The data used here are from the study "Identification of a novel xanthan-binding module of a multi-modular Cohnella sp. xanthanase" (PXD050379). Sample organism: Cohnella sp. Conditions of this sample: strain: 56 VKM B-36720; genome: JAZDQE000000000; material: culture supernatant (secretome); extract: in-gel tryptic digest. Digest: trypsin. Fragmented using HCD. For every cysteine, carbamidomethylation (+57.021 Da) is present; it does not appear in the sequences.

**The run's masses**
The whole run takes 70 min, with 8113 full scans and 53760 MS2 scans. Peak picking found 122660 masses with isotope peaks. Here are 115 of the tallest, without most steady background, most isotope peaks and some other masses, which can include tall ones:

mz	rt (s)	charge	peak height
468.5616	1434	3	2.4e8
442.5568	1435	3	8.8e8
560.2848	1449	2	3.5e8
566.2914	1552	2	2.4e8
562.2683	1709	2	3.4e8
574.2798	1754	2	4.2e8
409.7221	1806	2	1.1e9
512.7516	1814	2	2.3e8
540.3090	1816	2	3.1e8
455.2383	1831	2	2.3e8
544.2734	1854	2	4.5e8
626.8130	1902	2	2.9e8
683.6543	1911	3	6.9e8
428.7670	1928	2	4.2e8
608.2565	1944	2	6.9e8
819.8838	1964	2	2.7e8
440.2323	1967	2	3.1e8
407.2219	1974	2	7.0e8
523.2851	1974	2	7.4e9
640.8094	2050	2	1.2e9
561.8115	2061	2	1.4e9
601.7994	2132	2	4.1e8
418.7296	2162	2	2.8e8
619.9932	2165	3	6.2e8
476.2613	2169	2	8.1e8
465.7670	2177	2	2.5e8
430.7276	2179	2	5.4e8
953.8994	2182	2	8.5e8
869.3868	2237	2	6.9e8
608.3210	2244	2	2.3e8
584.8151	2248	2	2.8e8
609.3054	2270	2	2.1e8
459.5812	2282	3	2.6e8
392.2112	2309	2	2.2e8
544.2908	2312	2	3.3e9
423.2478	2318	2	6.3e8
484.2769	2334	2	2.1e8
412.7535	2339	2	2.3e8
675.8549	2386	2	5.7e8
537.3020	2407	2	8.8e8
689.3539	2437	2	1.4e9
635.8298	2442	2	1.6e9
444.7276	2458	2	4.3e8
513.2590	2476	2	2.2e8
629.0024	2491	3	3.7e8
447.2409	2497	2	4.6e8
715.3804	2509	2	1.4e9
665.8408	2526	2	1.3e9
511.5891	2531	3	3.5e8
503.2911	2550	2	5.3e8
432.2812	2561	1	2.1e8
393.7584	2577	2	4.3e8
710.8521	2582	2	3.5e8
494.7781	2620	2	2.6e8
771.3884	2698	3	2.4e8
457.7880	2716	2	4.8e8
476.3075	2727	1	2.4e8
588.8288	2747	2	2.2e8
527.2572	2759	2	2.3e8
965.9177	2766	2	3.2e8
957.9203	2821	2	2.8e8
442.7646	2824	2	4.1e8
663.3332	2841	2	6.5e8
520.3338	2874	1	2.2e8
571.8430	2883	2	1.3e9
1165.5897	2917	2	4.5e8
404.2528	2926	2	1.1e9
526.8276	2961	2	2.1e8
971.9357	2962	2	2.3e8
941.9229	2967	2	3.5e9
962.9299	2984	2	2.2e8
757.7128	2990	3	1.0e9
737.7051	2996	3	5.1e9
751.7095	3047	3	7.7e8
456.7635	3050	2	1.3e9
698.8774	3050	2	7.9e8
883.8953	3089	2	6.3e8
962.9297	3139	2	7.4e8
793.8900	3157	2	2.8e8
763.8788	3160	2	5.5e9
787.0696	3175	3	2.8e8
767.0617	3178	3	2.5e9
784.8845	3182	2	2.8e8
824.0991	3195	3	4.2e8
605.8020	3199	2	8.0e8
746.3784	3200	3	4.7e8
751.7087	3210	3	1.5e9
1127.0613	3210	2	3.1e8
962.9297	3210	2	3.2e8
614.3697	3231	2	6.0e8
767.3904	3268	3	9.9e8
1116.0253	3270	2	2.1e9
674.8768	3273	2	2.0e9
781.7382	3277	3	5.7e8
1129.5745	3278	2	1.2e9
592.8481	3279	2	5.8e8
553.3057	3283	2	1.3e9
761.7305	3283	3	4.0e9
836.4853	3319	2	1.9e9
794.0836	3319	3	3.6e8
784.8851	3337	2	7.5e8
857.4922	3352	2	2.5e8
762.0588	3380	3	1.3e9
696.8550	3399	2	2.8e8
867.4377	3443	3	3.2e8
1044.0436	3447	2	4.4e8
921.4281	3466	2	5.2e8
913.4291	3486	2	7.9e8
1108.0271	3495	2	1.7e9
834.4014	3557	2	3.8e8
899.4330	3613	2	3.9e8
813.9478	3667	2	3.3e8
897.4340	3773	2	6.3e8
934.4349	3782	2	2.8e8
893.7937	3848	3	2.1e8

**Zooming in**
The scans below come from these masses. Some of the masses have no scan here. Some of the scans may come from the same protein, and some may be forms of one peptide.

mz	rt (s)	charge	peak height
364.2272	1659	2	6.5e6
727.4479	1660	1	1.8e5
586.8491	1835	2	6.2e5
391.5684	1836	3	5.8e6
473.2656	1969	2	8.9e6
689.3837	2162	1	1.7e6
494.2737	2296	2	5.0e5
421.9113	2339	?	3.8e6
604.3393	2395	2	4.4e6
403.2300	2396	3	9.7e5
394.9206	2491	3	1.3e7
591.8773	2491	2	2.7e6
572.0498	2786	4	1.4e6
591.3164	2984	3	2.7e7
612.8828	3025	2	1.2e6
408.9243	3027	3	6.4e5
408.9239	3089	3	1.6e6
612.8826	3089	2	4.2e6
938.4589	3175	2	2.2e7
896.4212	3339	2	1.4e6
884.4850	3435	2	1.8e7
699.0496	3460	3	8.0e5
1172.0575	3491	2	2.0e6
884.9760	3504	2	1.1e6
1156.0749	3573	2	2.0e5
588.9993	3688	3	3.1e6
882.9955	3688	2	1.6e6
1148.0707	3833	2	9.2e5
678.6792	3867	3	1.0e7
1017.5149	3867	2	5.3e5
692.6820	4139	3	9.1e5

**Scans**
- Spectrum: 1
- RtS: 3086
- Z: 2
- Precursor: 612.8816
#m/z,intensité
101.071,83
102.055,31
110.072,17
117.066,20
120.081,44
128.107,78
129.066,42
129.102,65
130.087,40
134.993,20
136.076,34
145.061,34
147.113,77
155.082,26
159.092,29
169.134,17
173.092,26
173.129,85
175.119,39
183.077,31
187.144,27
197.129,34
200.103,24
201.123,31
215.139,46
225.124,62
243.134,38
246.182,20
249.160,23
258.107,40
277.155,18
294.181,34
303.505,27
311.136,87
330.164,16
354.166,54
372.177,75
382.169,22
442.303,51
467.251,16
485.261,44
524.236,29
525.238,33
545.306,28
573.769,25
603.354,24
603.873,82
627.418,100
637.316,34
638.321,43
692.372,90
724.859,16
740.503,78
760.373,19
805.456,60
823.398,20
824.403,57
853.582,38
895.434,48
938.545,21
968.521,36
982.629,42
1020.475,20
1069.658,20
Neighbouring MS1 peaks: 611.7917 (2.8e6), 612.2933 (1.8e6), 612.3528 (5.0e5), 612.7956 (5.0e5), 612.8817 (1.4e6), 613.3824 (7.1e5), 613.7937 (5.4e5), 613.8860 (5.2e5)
Call: [Acetyl]-LSELLGKPVVK
Confidence: high, 90%
Protein: Phosphoglycerate kinase (pgk, A0ABT6TPL5, Cohnella hashimotonis)
Labelled peaks: 147.113 y1; 246.182 y2; 442.303 y4; 627.418 y6; 740.503 y7; 853.582 y8; 982.629 y9; 1069.658 y10; 243.134 b2; 372.177 b3; 485.261 b4; 129.102 y1-H2O; 130.087 y1-NH3; 225.124 b2-H2O; 354.166 b3-H2O; 467.251 b4-H2O; 128.107 a1; 215.139 a2; 603.873 prec-H2O++; 330.164 int. SEL; 102.055 Imm-E

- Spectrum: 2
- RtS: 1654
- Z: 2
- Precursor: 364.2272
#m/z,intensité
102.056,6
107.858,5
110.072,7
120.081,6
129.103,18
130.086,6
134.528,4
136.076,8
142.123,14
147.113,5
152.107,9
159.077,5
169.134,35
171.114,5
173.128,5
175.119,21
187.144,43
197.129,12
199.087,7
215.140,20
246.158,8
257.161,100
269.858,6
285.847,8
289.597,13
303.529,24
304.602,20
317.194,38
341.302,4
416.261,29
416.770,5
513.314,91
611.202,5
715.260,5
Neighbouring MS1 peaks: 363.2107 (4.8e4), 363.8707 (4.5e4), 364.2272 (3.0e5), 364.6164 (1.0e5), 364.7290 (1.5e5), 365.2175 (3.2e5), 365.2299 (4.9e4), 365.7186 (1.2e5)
Call: LTPVAAR
Confidence: high, 85%
Protein: Phosphoglycerate kinase (pgk, A0ABT6TPL5, Cohnella hashimotonis)
Labelled peaks: 175.119 y1; 246.158 y2; 317.194 y3; 416.261 y4; 513.314 y5; 257.161 y5++; 215.140 b2; 197.129 b2-H2O; 187.144 a2; 171.114 int. VA

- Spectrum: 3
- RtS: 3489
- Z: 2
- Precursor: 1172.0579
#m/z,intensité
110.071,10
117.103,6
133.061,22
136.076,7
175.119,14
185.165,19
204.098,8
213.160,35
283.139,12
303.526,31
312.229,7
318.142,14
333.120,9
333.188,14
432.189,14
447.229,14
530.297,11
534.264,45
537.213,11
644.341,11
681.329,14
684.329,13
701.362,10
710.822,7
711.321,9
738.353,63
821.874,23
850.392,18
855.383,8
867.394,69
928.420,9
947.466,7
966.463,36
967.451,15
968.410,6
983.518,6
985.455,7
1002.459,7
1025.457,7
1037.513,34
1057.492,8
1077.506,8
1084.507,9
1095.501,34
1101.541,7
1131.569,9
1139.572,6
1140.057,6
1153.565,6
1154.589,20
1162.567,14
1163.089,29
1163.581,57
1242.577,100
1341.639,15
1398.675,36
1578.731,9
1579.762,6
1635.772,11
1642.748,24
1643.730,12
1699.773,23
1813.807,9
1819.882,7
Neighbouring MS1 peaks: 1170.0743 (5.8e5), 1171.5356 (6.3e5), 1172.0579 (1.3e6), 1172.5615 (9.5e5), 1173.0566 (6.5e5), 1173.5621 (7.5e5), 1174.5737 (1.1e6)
Call: LVVW[Dioxidation]NGPM[Oxidation]GVFEVEGFSNGTR
Confidence: high, 85%
Also possible: LVVW[Dioxidation]NGP[Oxidation]MGVFEVEGFSNGTR (very low, 5%)
Protein: Phosphoglycerate kinase (pgk, A0ABT6TPL5, Cohnella hashimotonis)
Labelled peaks under the best match: 175.119 y1; 333.188 y3; 447.229 y4; 534.264 y5; 681.329 y6; 738.353 y7; 867.394 y8; 966.463 y9; 1095.501 y10; 1242.577 y11; 1341.639 y12; 1398.675 y13; 1642.748 y15; 821.874 y15++; 1699.773 y16; 850.392 y16++; 1813.807 y17; 213.160 b2; 312.229 b3; 530.297 b4; 644.341 b5; 701.362 b6; 1002.459 b9; 1101.541 b10; 1077.506 y10-H2O; 1635.772 y16-CH4SO; 684.329 b6-NH3; 928.420 b8-NH3; 985.455 b9-NH3; 1084.507 b10-NH3; 185.165 a2; 1140.057 prec-CH4SO++; 318.142 int. VW[Dioxidation]; 333.120 int. W[Dioxidation]N; 432.189 int. VW[Dioxidation]N

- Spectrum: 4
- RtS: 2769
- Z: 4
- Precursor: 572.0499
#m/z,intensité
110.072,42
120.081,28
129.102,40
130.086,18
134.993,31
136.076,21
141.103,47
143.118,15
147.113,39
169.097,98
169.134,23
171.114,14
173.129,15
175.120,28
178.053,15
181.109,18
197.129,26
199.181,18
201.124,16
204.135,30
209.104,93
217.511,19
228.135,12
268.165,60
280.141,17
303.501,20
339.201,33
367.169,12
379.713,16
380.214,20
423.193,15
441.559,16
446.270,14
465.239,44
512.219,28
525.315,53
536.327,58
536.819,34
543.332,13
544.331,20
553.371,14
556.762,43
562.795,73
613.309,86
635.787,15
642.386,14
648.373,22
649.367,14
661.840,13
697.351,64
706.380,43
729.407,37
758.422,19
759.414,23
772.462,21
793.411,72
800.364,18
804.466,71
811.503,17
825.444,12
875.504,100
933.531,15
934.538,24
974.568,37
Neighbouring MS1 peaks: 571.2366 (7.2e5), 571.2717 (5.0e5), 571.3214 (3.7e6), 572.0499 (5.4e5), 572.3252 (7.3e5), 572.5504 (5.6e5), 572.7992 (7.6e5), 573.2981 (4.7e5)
Call: AHASTEGIAHHLPAVSGLLM[Oxidation]EK
Confidence: moderate, 80%
Also possible: AHASTEGIAHHIPAVSGLLM[Oxidation]EK (very low, 20%)
Protein: Phosphoglycerate kinase (pgk, A0ABT6TPL5, Cohnella hashimotonis)
Labelled peaks under the best match: 147.113 y1; 423.193 y3; 649.367 y5; 706.380 y6; 793.411 y7; 209.104 b2; 280.141 b3; 367.169 b4; 556.762 b11++; 613.309 b12++; 661.840 b13++; 441.559 b13+++; 697.351 b14++; 465.239 b14+++; 129.102 y1-H2O; 130.086 y1-NH3; 642.386 y6-CH4SO; 181.109 a2; 110.072 Imm-H
Probably co-isolated: APVAGVAM[Oxidation]GLIK, 2+, precursor 571.84. Ions: 169.097 b2; 268.165 b3; 339.201 b4; 648.373 y6; 804.466 y8; 875.504 y9; 974.568 y10

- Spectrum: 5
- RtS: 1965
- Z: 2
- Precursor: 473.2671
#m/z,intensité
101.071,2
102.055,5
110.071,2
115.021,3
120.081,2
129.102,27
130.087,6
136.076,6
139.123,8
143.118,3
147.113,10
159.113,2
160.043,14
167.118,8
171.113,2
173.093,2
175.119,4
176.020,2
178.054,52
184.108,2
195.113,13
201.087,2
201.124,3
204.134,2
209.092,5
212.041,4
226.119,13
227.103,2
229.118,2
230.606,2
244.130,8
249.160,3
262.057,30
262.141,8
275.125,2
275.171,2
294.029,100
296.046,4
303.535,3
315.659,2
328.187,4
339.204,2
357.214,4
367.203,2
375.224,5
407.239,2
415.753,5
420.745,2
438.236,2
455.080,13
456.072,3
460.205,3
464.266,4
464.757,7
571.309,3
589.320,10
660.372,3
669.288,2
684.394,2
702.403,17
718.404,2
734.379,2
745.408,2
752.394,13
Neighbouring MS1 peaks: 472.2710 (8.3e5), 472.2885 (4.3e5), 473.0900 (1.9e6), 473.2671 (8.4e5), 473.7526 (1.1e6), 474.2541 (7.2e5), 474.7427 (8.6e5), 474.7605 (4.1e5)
Call: DKIDVIDK
Confidence: very high, 99%
Protein: Phosphoglycerate kinase (pgk, A0ABT6TPL5, Cohnella hashimotonis)
Labelled peaks: 147.113 y1; 262.141 y2; 375.224 y3; 589.320 y5; 702.403 y6; 415.753 y7++; 244.130 b2; 357.214 b3; 571.309 b5; 684.394 b6; 129.102 y1-H2O; 130.087 y1-NH3; 407.239 y7-NH3++; 226.119 b2-H2O; 227.103 b2-NH3; 339.204 b3-H2O; 464.266 prec-H2O++; 464.757 prec-NH3++; 328.187 int. IDV

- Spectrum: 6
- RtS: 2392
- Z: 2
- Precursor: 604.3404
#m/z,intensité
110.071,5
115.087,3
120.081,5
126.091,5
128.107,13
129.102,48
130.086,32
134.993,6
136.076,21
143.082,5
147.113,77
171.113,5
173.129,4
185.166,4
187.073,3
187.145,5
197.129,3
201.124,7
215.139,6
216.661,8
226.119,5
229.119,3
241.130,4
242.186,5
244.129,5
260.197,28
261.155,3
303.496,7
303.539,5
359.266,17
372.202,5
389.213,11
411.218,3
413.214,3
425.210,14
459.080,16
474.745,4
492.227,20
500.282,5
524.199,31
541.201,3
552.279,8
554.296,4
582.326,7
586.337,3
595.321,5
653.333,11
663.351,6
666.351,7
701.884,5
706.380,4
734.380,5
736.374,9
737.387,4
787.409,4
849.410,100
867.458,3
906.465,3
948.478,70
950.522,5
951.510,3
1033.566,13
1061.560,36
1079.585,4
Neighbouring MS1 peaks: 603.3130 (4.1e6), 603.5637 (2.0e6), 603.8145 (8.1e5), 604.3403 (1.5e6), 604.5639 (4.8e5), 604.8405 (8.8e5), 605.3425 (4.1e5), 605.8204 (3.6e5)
Call: TREIYADVIK
Confidence: very high, 99%
Protein: Phosphoglycerate kinase (pgk, A0ABT6TPL5, Cohnella hashimotonis)
Labelled peaks: 147.113 y1; 260.197 y2; 359.266 y3; 950.522 y8; 500.282 b4; 663.351 b5; 734.380 b6; 849.410 b7; 425.210 b7++; 948.478 b8; 474.745 b8++; 1061.560 b9; 129.102 y1-H2O; 130.086 y1-NH3; 242.186 y2-H2O; 241.130 b2-NH3; 1033.566 a9; 187.073 int. AD; 136.076 Imm-Y

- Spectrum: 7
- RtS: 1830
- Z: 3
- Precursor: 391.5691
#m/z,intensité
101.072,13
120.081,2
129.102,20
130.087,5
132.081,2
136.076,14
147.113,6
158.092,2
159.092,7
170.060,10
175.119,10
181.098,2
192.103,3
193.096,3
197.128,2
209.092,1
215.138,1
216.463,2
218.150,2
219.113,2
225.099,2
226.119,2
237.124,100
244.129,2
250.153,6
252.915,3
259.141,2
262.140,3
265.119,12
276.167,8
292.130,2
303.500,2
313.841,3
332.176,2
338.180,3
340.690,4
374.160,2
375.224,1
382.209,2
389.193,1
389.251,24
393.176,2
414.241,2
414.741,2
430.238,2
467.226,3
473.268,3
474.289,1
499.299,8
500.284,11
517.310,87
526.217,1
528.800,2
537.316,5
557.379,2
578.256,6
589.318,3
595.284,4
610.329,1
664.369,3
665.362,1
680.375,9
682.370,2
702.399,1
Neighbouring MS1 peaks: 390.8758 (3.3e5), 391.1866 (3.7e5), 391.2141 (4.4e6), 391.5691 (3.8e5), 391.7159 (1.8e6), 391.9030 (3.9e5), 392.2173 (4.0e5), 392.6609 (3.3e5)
Relative to scan 5, the neutral mass is about 227.17 Da heavier. Shared peaks include scan 5's y1, y2, y3, y5 and y6.
Call: VKDKIDVIDK
Confidence: high, 90%
Protein: Phosphoglycerate kinase (pgk, A0ABT6TPL5, Cohnella hashimotonis)
Labelled peaks: 147.113 y1; 262.140 y2; 375.224 y3; 474.289 y4; 589.318 y5; 702.399 y6; 473.268 y8++; 537.316 y9++; 129.102 y1-H2O; 130.087 y1-NH3; 244.129 y2-H2O; 528.800 y9-NH3++; 682.370 b6-NH3

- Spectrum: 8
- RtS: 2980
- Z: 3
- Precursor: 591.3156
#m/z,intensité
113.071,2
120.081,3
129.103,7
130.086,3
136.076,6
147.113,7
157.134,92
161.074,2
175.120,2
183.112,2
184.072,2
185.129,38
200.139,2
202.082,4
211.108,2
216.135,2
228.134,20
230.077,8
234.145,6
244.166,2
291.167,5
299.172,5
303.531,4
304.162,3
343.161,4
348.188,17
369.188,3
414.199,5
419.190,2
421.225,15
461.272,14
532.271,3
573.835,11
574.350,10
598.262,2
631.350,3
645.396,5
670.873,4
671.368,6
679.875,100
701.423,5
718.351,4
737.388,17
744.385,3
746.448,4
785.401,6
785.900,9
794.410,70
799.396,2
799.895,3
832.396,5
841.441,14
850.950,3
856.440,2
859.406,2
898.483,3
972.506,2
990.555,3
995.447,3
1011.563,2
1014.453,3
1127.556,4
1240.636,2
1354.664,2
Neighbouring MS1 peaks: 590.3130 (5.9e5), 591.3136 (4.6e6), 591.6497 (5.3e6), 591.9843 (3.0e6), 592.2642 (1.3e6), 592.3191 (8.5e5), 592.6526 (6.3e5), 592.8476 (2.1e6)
Call: no peptide assigned

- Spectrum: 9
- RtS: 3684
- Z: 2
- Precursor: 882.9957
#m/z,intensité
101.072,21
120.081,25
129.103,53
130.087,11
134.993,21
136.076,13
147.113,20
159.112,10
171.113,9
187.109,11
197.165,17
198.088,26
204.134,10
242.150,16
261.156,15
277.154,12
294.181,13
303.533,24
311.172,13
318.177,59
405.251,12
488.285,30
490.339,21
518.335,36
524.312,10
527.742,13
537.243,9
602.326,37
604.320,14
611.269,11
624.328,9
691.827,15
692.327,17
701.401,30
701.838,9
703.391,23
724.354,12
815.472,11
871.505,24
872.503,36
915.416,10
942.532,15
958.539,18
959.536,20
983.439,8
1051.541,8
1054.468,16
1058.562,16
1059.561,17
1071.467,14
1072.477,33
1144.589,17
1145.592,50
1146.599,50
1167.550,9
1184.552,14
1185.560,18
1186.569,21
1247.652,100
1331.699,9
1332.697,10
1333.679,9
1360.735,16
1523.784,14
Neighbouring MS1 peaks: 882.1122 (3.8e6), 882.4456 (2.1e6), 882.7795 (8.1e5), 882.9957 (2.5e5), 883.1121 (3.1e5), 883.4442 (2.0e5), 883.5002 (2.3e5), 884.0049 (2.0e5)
Call: KLYLPVDLVISDDFK
Confidence: very high, 99%
Protein: Phosphoglycerate kinase (pgk, A0ABT6TPL5, Cohnella hashimotonis)
Labelled peaks: 147.113 y1; 294.181 y2; 611.269 y5; 724.354 y6; 1051.541 y9; 1247.652 y11; 624.328 y11++; 1360.735 y12; 1523.784 y13; 405.251 b3; 518.335 b4; 129.103 y1-H2O; 130.087 y1-NH3; 277.154 y2-NH3; 490.339 a4; 524.312 int. PVDLV; 120.081 Imm-F; 136.076 Imm-Y

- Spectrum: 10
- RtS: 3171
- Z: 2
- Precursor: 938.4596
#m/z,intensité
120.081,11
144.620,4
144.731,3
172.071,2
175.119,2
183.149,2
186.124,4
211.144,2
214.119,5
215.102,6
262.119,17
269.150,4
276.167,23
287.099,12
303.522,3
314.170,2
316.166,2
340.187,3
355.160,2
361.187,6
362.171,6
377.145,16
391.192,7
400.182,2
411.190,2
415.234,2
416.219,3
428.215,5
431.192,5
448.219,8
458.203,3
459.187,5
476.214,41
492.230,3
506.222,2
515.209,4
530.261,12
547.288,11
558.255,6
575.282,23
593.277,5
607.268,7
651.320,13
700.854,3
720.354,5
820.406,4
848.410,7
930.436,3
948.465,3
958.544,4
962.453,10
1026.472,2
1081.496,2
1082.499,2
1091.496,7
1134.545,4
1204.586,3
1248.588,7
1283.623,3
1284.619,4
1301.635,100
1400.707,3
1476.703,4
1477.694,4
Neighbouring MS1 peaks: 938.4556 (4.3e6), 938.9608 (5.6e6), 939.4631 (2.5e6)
Call: VDFNVPLENGAITDDTR
Confidence: very high, 99%
Protein: a variant or close relative of Phosphoglycerate kinase (pgk, A0ABT6TPL5, Cohnella hashimotonis)
Labelled peaks: 175.119 y1; 276.167 y2; 391.192 y3; 506.222 y4; 607.268 y5; 720.354 y6; 848.410 y8; 962.453 y9; 1091.496 y10; 1204.586 y11; 1301.635 y12; 651.320 y12++; 1400.707 y13; 700.854 y13++; 215.102 b2; 362.171 b3; 476.214 b4; 575.282 b5; 1283.623 y12-H2O; 458.203 b4-H2O; 459.187 b4-NH3; 558.255 b5-NH3; 448.219 a4; 547.288 a5; 172.071 int. NG; 183.149 int. PL-CO; 186.124 int. NV-CO; 211.144 int. PL; 214.119 int. NV; 262.119 int. FN; 340.187 int. PLE; 361.187 int. FNV; 377.145 int. DFN; 120.081 Imm-F

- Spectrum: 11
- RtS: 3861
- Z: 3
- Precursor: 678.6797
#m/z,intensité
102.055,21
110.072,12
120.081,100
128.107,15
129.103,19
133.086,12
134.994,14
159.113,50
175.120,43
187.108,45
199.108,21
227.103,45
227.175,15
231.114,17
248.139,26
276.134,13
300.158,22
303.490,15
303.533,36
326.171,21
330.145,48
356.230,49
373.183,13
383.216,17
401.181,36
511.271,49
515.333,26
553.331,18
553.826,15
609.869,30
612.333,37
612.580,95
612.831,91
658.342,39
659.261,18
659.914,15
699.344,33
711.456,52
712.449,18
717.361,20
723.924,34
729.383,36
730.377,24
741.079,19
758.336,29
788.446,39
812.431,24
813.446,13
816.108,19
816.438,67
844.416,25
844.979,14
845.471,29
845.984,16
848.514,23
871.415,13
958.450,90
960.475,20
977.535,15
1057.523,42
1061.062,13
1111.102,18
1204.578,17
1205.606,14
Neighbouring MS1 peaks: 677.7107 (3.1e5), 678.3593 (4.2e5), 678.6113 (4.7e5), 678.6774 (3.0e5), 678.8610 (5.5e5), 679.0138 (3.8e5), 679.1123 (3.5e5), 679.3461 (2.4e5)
Call: QFAALADLFVNDAFGAAHR
Confidence: very high, 99%
Protein: Phosphoglycerate kinase (pgk, A0ABT6TPL5, Cohnella hashimotonis)
Labelled peaks: 175.120 y1; 383.216 y3; 511.271 y5; 658.342 y6; 729.383 y7; 844.416 y8; 958.450 y9; 1057.523 y10; 1204.578 y11; 276.134 b2; 717.361 b7; 330.145 b3-NH3; 401.181 b4-NH3; 699.344 b7-H2O; 812.431 b8-H2O; 960.475 b9-NH3; 248.139 a2; 300.158 int. LAD; 110.072 Imm-H; 120.081 Imm-F

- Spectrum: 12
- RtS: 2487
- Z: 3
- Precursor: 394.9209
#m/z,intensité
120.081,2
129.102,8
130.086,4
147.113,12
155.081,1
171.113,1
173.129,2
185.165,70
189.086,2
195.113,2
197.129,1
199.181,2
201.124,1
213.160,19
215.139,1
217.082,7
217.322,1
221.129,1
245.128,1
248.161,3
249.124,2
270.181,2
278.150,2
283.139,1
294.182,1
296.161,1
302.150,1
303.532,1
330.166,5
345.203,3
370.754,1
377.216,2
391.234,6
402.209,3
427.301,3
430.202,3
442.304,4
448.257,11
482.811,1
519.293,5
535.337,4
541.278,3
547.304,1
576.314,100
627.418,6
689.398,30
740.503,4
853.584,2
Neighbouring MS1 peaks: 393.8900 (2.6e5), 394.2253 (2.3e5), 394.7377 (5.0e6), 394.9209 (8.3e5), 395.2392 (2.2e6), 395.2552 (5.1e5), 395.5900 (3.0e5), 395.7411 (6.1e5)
Against scan 1, the neutral mass is about 42.01 Da lighter. The peaks in common include that scan's y1, y4, y6, y7 and y8. Moved by the same mass: that scan's b2 to 201.124, b3 to 330.166.
Call: LSELLGKPVVK
Confidence: high, 90%
Protein: Phosphoglycerate kinase (pgk, A0ABT6TPL5, Cohnella hashimotonis)
Labelled peaks: 147.113 y1; 173.129 y3++; 442.304 y4; 627.418 y6; 740.503 y7; 370.754 y7++; 853.584 y8; 427.301 y8++; 535.337 y10++; 201.124 b2; 330.166 b3; 129.102 y1-H2O; 130.086 y1-NH3; 482.811 y9-H2O++
Probably co-isolated: VLGAGPFK, 2+, precursor 394.74. Ions: 213.160 b2; 270.181 b3; 294.182 y2; 391.234 y3; 448.257 y4; 519.293 y5; 576.314 y6; 689.398 y7

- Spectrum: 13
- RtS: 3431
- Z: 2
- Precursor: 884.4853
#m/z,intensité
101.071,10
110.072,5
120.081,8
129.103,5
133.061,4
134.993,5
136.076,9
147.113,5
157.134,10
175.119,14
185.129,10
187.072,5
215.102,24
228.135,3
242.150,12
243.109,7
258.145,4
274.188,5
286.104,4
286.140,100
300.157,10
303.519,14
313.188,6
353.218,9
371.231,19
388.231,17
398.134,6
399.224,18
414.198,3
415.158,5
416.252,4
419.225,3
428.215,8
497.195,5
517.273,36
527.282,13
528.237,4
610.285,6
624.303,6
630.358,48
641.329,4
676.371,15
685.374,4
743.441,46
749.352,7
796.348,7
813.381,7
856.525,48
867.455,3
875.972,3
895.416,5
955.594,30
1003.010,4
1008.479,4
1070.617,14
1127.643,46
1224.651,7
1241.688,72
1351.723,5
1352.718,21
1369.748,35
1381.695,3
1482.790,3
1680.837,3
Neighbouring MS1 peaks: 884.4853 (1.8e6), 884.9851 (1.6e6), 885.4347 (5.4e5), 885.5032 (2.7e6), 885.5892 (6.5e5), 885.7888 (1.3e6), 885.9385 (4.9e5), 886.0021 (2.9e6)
Call: VDALQNGDVLLLENVR
Confidence: very high, 99%
Protein: Phosphoglycerate kinase (pgk, A0ABT6TPL5, Cohnella hashimotonis)
Labelled peaks: 175.119 y1; 274.188 y2; 388.231 y3; 517.273 y4; 630.358 y5; 743.441 y6; 856.525 y7; 955.594 y8; 1070.617 y9; 1127.643 y10; 1241.688 y11; 1369.748 y12; 685.374 y12++; 215.102 b2; 286.140 b3; 399.224 b4; 527.282 b5; 641.329 b6; 813.381 b8; 1224.651 y11-NH3; 1351.723 y12-H2O; 1352.718 y12-NH3; 676.371 y12-H2O++; 624.303 b6-NH3; 796.348 b8-NH3; 895.416 b9-NH3; 258.145 a3; 371.231 a4; 875.972 prec-NH3++; 157.134 int. AL-CO; 185.129 int. AL; 187.072 int. DA; 242.150 int. LQ; 243.109 int. QN; 300.157 int. DAL; 313.188 int. ALQ; 415.158 int. QNGD; 428.215 int. DALQ; 101.071 Imm-Q

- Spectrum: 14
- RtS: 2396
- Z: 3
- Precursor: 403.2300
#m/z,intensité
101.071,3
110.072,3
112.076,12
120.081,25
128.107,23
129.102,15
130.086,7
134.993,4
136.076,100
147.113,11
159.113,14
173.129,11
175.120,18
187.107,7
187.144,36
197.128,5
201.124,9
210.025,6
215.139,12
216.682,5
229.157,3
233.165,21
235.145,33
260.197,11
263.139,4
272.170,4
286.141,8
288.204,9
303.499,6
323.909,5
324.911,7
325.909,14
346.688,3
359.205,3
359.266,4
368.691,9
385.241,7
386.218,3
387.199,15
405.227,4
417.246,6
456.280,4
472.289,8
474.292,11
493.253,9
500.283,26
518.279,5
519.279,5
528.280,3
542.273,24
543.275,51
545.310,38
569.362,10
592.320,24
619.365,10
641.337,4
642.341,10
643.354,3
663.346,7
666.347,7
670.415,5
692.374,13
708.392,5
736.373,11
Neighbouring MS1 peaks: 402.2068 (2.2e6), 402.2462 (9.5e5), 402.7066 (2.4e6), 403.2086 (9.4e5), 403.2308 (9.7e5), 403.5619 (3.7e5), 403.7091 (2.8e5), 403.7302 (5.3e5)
Same neutral mass as scan 6, at another charge and at about the same time. Shared peaks include that scan's b4, b5, y1, y2 and y3.
Call: TREIYADVIK
Confidence: very high, 99%
Protein: Phosphoglycerate kinase (pgk, A0ABT6TPL5, Cohnella hashimotonis)
Labelled peaks: 147.113 y1; 260.197 y2; 359.266 y3; 474.292 y4; 708.392 y6; 387.199 b3; 500.283 b4; 663.346 b5; 129.102 y1-H2O; 130.086 y1-NH3; 456.280 y4-H2O; 359.205 a3; 472.289 a4; 286.141 int. ADV; 136.076 Imm-Y

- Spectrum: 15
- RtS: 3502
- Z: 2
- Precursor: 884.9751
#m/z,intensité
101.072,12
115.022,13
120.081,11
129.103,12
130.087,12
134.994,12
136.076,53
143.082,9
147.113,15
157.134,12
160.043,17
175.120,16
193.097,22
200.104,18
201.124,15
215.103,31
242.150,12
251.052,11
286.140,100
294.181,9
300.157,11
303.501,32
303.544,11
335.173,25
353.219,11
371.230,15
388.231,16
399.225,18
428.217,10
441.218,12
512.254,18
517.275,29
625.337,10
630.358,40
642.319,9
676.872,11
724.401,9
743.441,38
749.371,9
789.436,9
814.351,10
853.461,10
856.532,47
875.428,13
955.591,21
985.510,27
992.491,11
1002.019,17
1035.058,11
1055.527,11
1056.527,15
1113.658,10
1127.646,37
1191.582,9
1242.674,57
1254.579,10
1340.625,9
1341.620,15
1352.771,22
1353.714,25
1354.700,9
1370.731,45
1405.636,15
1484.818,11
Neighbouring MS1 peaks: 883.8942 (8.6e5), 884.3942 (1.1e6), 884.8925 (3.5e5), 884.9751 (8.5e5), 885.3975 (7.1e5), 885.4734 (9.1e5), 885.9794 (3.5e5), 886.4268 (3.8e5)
Relative to scan 13, the neutral mass is about 0.98 Da heavier. The peaks in common include that scan's y1, y3, y4, y5, y6, y7, y8 and y10. Moved by the same mass: scan 13's y11 to 1242.674, y12 to 1370.731.
Call: VDALQN[Deamidated]GDVLLLENVR
Confidence: very high, 99%
Protein: Phosphoglycerate kinase (pgk, A0ABT6TPL5, Cohnella hashimotonis)
Labelled peaks: 175.120 y1; 388.231 y3; 517.275 y4; 630.358 y5; 743.441 y6; 856.532 y7; 955.591 y8; 1127.646 y10; 1242.674 y11; 1370.731 y12; 215.103 b2; 286.140 b3; 399.225 b4; 1353.714 y12-NH3; 371.230 a4; 242.150 int. LQ; 300.157 int. DAL; 428.217 int. DALQ; 101.072 Imm-Q

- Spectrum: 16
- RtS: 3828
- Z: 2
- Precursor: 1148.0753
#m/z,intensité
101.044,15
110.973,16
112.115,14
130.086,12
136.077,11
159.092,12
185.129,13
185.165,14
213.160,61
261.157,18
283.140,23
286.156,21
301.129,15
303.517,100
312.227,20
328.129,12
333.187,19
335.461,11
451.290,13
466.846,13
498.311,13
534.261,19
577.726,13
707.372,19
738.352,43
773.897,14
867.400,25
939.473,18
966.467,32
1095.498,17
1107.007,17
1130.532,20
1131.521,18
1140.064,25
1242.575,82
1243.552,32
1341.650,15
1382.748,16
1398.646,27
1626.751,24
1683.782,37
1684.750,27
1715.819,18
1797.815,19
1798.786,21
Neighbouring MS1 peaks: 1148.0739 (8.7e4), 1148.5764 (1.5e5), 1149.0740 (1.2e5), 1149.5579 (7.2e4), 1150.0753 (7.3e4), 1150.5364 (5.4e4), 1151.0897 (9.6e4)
Compared with scan 3, the neutral mass is about 47.97 Da lighter. The peaks in common include that scan's y5, y7, y8, y9, y10, y11, y12 and y13.
Call: LVVWNGPMGVFEVEGFSNGTR
Confidence: high, 90%
Protein: Phosphoglycerate kinase (pgk, A0ABT6TPL5, Cohnella hashimotonis)
Labelled peaks: 333.187 y3; 534.261 y5; 738.352 y7; 867.400 y8; 966.467 y9; 1095.498 y10; 1242.575 y11; 1341.650 y12; 1398.646 y13; 1626.751 y15; 1683.782 y16; 1797.815 y17; 213.160 b2; 312.227 b3; 498.311 b4; 185.165 a2; 286.156 int. VW; 301.129 int. WN; 159.092 Imm-W

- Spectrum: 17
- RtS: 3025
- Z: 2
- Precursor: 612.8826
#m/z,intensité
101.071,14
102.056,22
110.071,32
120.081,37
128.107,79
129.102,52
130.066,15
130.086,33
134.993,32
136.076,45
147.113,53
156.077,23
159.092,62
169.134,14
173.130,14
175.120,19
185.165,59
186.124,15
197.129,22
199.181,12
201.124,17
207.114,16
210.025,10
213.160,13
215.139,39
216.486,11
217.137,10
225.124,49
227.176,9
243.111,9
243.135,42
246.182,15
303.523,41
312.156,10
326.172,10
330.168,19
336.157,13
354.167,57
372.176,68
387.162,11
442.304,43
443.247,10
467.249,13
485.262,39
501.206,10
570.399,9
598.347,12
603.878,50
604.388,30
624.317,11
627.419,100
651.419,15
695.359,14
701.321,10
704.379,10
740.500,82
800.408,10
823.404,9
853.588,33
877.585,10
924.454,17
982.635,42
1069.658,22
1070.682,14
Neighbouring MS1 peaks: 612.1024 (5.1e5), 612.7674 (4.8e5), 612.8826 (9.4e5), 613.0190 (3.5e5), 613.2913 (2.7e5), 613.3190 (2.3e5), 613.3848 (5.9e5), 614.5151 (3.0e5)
The same precursor as scan 1. The peaks in common include that scan's y1, y2, y4, y6, y7, y8, y9 and y10.
Call: [Acetyl]-LSELLGKPVVK
Confidence: high, 90%
Protein: Phosphoglycerate kinase (pgk, A0ABT6TPL5, Cohnella hashimotonis)
Labelled peaks: 147.113 y1; 246.182 y2; 442.304 y4; 570.399 y5; 627.419 y6; 740.500 y7; 853.588 y8; 982.635 y9; 1069.658 y10; 243.135 b2; 372.176 b3; 485.262 b4; 598.347 b5; 129.102 y1-H2O; 130.086 y1-NH3; 225.124 b2-H2O; 354.167 b3-H2O; 467.249 b4-H2O; 128.107 a1; 215.139 a2; 603.878 prec-H2O++; 169.134 int. PV-CO; 186.124 int. GK; 197.129 int. PV; 199.181 int. LL-CO; 227.176 int. LL; 312.156 int. SEL-H2O; 330.168 int. SEL; 102.056 Imm-E

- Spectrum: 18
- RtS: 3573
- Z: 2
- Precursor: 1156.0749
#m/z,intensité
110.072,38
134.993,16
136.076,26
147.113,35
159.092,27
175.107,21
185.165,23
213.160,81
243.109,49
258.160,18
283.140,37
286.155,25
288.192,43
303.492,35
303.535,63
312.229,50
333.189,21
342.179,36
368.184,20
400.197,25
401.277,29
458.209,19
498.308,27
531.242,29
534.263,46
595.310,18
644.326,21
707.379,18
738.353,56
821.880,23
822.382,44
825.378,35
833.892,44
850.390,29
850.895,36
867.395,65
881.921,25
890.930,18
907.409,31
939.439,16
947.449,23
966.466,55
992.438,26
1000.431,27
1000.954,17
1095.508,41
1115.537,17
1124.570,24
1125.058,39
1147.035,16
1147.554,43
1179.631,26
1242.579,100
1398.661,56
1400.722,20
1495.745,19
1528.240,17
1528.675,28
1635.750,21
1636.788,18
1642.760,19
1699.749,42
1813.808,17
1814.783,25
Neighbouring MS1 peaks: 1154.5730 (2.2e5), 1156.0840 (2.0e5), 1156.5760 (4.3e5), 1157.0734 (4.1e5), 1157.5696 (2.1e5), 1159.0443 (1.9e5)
Against scan 16, this peptide measures about 16.00 Da heavier. Shared peaks include that scan's y3, y5, y7, y8, y9, y10, y11 and y13. Moved by the same mass: that scan's y15 to 1642.760, y17 to 1813.808.
Call: LVVWNGPM[Oxidation]GVFEVEGFSNGTR
Confidence: high, 90%
Protein: Phosphoglycerate kinase (pgk, A0ABT6TPL5, Cohnella hashimotonis)
Labelled peaks: 333.189 y3; 534.263 y5; 738.353 y7; 867.395 y8; 966.466 y9; 1095.508 y10; 1242.579 y11; 1398.661 y13; 1642.760 y15; 821.880 y15++; 850.390 y16++; 1813.808 y17; 907.409 y17++; 213.160 b2; 312.229 b3; 498.308 b4; 1528.675 y14-NH3; 185.165 a2; 1147.554 prec-NH3++; 258.160 int. VW-CO; 286.155 int. VW; 400.197 int. VWN; 159.092 Imm-W; 822.382 y15++ M+1; 850.895 y16++ M+1

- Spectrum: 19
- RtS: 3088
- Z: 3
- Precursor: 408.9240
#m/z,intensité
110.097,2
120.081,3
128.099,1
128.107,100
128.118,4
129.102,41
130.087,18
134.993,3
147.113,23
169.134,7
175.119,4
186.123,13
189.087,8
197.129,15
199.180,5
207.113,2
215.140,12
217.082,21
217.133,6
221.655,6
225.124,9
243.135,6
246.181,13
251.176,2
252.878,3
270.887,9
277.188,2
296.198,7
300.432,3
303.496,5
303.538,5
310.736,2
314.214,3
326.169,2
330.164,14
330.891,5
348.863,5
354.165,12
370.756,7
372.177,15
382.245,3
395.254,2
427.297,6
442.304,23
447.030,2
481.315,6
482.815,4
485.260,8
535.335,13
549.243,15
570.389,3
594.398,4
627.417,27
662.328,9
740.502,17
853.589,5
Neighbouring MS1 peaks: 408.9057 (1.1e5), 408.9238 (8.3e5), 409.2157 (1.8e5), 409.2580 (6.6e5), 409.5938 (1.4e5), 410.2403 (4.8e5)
Same neutral mass as scan 17, at another charge. Shared peaks include that scan's b3, b4, y1, y2, y4, y6, y7 and y8.
Call: [Acetyl]-LSELLGKPVVK
Confidence: high, 90%
Protein: Phosphoglycerate kinase (pgk, A0ABT6TPL5, Cohnella hashimotonis)
Labelled peaks: 147.113 y1; 246.181 y2; 442.304 y4; 221.655 y4++; 627.417 y6; 314.214 y6++; 740.502 y7; 370.756 y7++; 853.589 y8; 427.297 y8++; 535.335 y10++; 243.135 b2; 372.177 b3; 485.260 b4; 129.102 y1-H2O; 130.087 y1-NH3; 277.188 y5-NH3++; 482.815 y9-H2O++; 225.124 b2-H2O; 354.165 b3-H2O; 128.107 a1; 215.140 a2; 169.134 int. PV-CO; 186.123 int. GK; 189.087 int. SE-CO; 197.129 int. PV; 217.082 int. SE; 296.198 int. PVV; 330.164 int. SEL; 382.245 int. GKPV

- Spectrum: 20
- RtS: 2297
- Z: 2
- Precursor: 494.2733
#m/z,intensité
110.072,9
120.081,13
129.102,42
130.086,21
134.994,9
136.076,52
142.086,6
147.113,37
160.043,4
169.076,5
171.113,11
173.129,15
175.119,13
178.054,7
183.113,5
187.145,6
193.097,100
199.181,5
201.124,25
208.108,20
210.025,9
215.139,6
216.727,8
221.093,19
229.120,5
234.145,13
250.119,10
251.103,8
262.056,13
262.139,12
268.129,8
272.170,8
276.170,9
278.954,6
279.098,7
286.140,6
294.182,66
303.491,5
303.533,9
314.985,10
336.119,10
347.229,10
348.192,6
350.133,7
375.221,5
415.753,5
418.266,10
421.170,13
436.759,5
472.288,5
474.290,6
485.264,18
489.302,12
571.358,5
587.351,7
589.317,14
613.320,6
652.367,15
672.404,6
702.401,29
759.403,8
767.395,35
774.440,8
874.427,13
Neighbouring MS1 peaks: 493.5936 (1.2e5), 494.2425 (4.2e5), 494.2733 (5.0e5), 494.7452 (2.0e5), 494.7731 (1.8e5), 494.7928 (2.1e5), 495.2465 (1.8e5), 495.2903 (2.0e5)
Relative to scan 5, the neutral mass is about 42.01 Da heavier. The peaks in common include scan 5's y1, y2, y3, y5, y6 and y7++. Moved by the same mass: that scan's b2 to 286.140, b5 to 613.320.
Call: [Acetyl]-DKIDVIDK
Confidence: high, 90%
Protein: Phosphoglycerate kinase (pgk, A0ABT6TPL5, Cohnella hashimotonis)
Labelled peaks: 147.113 y1; 262.139 y2; 375.221 y3; 474.290 y4; 589.317 y5; 702.401 y6; 415.753 y7++; 286.140 b2; 613.320 b5; 129.102 y1-H2O; 130.086 y1-NH3; 268.129 b2-H2O; 485.264 prec-H2O++

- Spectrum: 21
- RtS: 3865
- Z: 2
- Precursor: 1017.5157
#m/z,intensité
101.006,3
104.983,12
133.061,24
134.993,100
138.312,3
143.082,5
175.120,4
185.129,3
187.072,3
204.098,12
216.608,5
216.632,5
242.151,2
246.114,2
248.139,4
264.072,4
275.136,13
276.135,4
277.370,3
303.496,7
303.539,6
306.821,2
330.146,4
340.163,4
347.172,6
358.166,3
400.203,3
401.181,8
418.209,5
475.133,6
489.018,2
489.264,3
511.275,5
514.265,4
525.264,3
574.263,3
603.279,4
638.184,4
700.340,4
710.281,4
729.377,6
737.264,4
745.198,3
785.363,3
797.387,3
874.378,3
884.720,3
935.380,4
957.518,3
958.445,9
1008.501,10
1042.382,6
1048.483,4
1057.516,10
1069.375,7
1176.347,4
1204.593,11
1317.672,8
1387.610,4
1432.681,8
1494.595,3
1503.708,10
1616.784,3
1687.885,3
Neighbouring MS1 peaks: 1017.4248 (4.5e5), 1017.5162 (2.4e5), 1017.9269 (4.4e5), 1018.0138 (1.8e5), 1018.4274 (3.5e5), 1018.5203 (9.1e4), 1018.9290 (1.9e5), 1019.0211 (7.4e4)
The same neutral mass as scan 11, at another charge and at about the same time. Shared peaks include scan 11's b2, y1, y5, y7, y9, y10 and y11.
Call: QFAALADLFVNDAFGAAHR
Confidence: very high, 99%
Protein: Phosphoglycerate kinase (pgk, A0ABT6TPL5, Cohnella hashimotonis)
Labelled peaks: 175.120 y1; 511.275 y5; 729.377 y7; 958.445 y9; 1057.516 y10; 1204.593 y11; 1317.672 y12; 1432.681 y13; 1503.708 y14; 1687.885 y16; 276.135 b2; 347.172 b3; 418.209 b4; 330.146 b3-NH3; 400.203 b4-H2O; 401.181 b4-NH3; 514.265 b5-NH3; 700.340 b7-NH3; 248.139 a2; 1008.501 prec-H2O++

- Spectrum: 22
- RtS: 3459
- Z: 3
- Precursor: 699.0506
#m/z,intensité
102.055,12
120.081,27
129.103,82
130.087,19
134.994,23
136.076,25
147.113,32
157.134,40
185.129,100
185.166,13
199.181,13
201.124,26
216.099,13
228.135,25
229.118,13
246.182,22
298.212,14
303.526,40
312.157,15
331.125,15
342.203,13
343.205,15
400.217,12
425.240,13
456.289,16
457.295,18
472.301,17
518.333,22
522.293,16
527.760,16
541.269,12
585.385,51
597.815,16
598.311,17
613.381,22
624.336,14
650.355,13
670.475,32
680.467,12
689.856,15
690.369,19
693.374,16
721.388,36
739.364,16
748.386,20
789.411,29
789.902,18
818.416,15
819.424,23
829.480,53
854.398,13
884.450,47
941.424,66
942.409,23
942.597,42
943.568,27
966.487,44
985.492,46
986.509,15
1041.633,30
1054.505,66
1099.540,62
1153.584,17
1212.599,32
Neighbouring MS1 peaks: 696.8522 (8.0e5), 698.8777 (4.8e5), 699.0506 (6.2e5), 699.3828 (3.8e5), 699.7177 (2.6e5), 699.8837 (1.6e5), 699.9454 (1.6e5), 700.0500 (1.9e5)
Against scan 9, the neutral mass is about 330.15 Da heavier. Recurring here: scan 9's b4 and y1. Shifted by that mass, divided by the ion's charge: that scan's y2 to 624.336 (y5 here), y5 to 941.424 (y8 here), y6 to 1054.505 (y9 here), y11++ to 789.411 (y14++ here).
Call: KLYLPVDLVISDDFKSDK
Confidence: very high, 99%
Protein: Phosphoglycerate kinase (pgk, A0ABT6TPL5, Cohnella hashimotonis)
Labelled peaks: 147.113 y1; 624.336 y5; 739.364 y6; 854.398 y7; 941.424 y8; 1054.505 y9; 527.760 y9++; 1153.584 y10; 789.411 y14++; 518.333 b4; 829.480 b7; 1041.633 b9; 129.103 y1-H2O; 130.087 y1-NH3; 966.487 b17-NH3++; 693.374 prec-NH3+++; 312.157 int. PVD; 425.240 int. LPVD; 120.081 Imm-F; 136.076 Imm-Y

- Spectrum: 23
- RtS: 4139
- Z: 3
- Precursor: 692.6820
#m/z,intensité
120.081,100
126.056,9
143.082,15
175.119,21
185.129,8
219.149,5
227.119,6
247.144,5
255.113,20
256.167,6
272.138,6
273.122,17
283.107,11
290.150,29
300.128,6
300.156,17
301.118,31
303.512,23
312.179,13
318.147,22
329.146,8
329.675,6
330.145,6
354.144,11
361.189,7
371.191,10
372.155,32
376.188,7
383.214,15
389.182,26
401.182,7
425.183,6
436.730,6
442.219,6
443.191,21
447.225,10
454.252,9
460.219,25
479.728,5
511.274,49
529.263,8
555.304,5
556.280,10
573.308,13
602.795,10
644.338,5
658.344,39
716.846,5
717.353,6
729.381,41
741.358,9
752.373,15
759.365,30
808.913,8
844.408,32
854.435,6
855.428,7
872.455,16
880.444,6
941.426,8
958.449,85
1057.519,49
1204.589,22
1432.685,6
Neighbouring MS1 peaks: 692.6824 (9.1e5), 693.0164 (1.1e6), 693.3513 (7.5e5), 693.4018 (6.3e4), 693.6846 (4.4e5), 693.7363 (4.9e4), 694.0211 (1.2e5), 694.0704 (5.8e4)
Against scan 11, this peptide measures about 42.01 Da heavier. The peaks in common include that scan's y3, y5, y6, y7, y8, y9, y10 and y11. Moved by the same mass: scan 11's b2 to 318.147, b7 to 759.365.
Call: [Acetyl]-QFAALADLFVNDAFGAAHR
Confidence: moderate, 80%
Protein: Phosphoglycerate kinase (pgk, A0ABT6TPL5, Cohnella hashimotonis), if the peptide is right
Labelled peaks: 175.119 y1; 312.179 y2; 383.214 y3; 454.252 y4; 511.274 y5; 658.344 y6; 329.675 y6++; 729.381 y7; 844.408 y8; 958.449 y9; 479.728 y9++; 1057.519 y10; 529.263 y10++; 1204.589 y11; 602.795 y11++; 1432.685 y13; 716.846 y13++; 752.373 y14++; 808.913 y15++; 318.147 b2; 389.182 b3; 460.219 b4; 573.308 b5; 644.338 b6; 759.365 b7; 872.455 b8; 941.426 y9-NH3; 301.118 b2-NH3; 372.155 b3-NH3; 443.191 b4-NH3; 556.280 b5-NH3; 741.358 b7-H2O; 854.435 b8-H2O; 855.428 b8-NH3; 143.082 a1; 290.150 a2; 361.189 a3; 185.129 int. AL; 219.149 int. FV-CO; 247.144 int. FV; 256.167 int. AAL; 300.156 int. LAD; 329.146 int. VND; 371.191 int. ALAD; 376.188 int. DLF; 447.225 int. ADLF; 120.081 Imm-F; 717.353 y13++ M+1

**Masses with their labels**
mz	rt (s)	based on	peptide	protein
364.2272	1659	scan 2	LTPVAAR	pgk
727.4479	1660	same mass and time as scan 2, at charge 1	LTPVAAR	pgk
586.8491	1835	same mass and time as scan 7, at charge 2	VKDKIDVIDK	pgk
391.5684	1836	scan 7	VKDKIDVIDK	pgk
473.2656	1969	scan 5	DKIDVIDK	pgk
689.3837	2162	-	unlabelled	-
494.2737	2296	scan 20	[Acetyl]-DKIDVIDK	pgk
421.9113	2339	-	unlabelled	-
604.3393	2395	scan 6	TREIYADVIK	pgk
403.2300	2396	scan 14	TREIYADVIK	pgk
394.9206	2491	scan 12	LSELLGKPVVK	pgk
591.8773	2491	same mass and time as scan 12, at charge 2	LSELLGKPVVK	pgk
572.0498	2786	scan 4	AHASTEGIAHHLPAVSGLLM[Oxidation]EK (I or L uncertain)	pgk
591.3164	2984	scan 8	unlabelled	-
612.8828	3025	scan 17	[Acetyl]-LSELLGKPVVK	pgk
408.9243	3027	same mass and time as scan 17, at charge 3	[Acetyl]-LSELLGKPVVK	pgk
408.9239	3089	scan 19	[Acetyl]-LSELLGKPVVK	pgk
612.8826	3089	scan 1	[Acetyl]-LSELLGKPVVK	pgk
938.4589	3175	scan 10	VDFNVPLENGAITDDTR	a variant or close relative of pgk
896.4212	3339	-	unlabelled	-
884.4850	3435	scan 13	VDALQNGDVLLLENVR	pgk
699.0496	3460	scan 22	KLYLPVDLVISDDFKSDK	pgk
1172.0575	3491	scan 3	LVVW[Dioxidation]NGPM[Oxidation]GVFEVEGFSNGTR (site uncertain)	pgk
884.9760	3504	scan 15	VDALQN[Deamidated]GDVLLLENVR	pgk
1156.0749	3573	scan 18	LVVWNGPM[Oxidation]GVFEVEGFSNGTR	pgk
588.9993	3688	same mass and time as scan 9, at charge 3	KLYLPVDLVISDDFK	pgk
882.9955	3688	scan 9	KLYLPVDLVISDDFK	pgk
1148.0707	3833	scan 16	LVVWNGPMGVFEVEGFSNGTR	pgk
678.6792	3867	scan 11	QFAALADLFVNDAFGAAHR	pgk
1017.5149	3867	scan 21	QFAALADLFVNDAFGAAHR	pgk
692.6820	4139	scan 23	[Acetyl]-QFAALADLFVNDAFGAAHR (uncertain)	pgk, if the peptide is right

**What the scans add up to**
- Scans 1, 2, 3, 4, 5, 6, 7, 9, 10, 11, 12, 13, 14, 15, 16, 17, 18, 19, 20, 21 and 22: 12 peptides of Phosphoglycerate kinase (pgk, A0ABT6TPL5, Cohnella hashimotonis) or of its close relatives. Scan 23 may belong here too.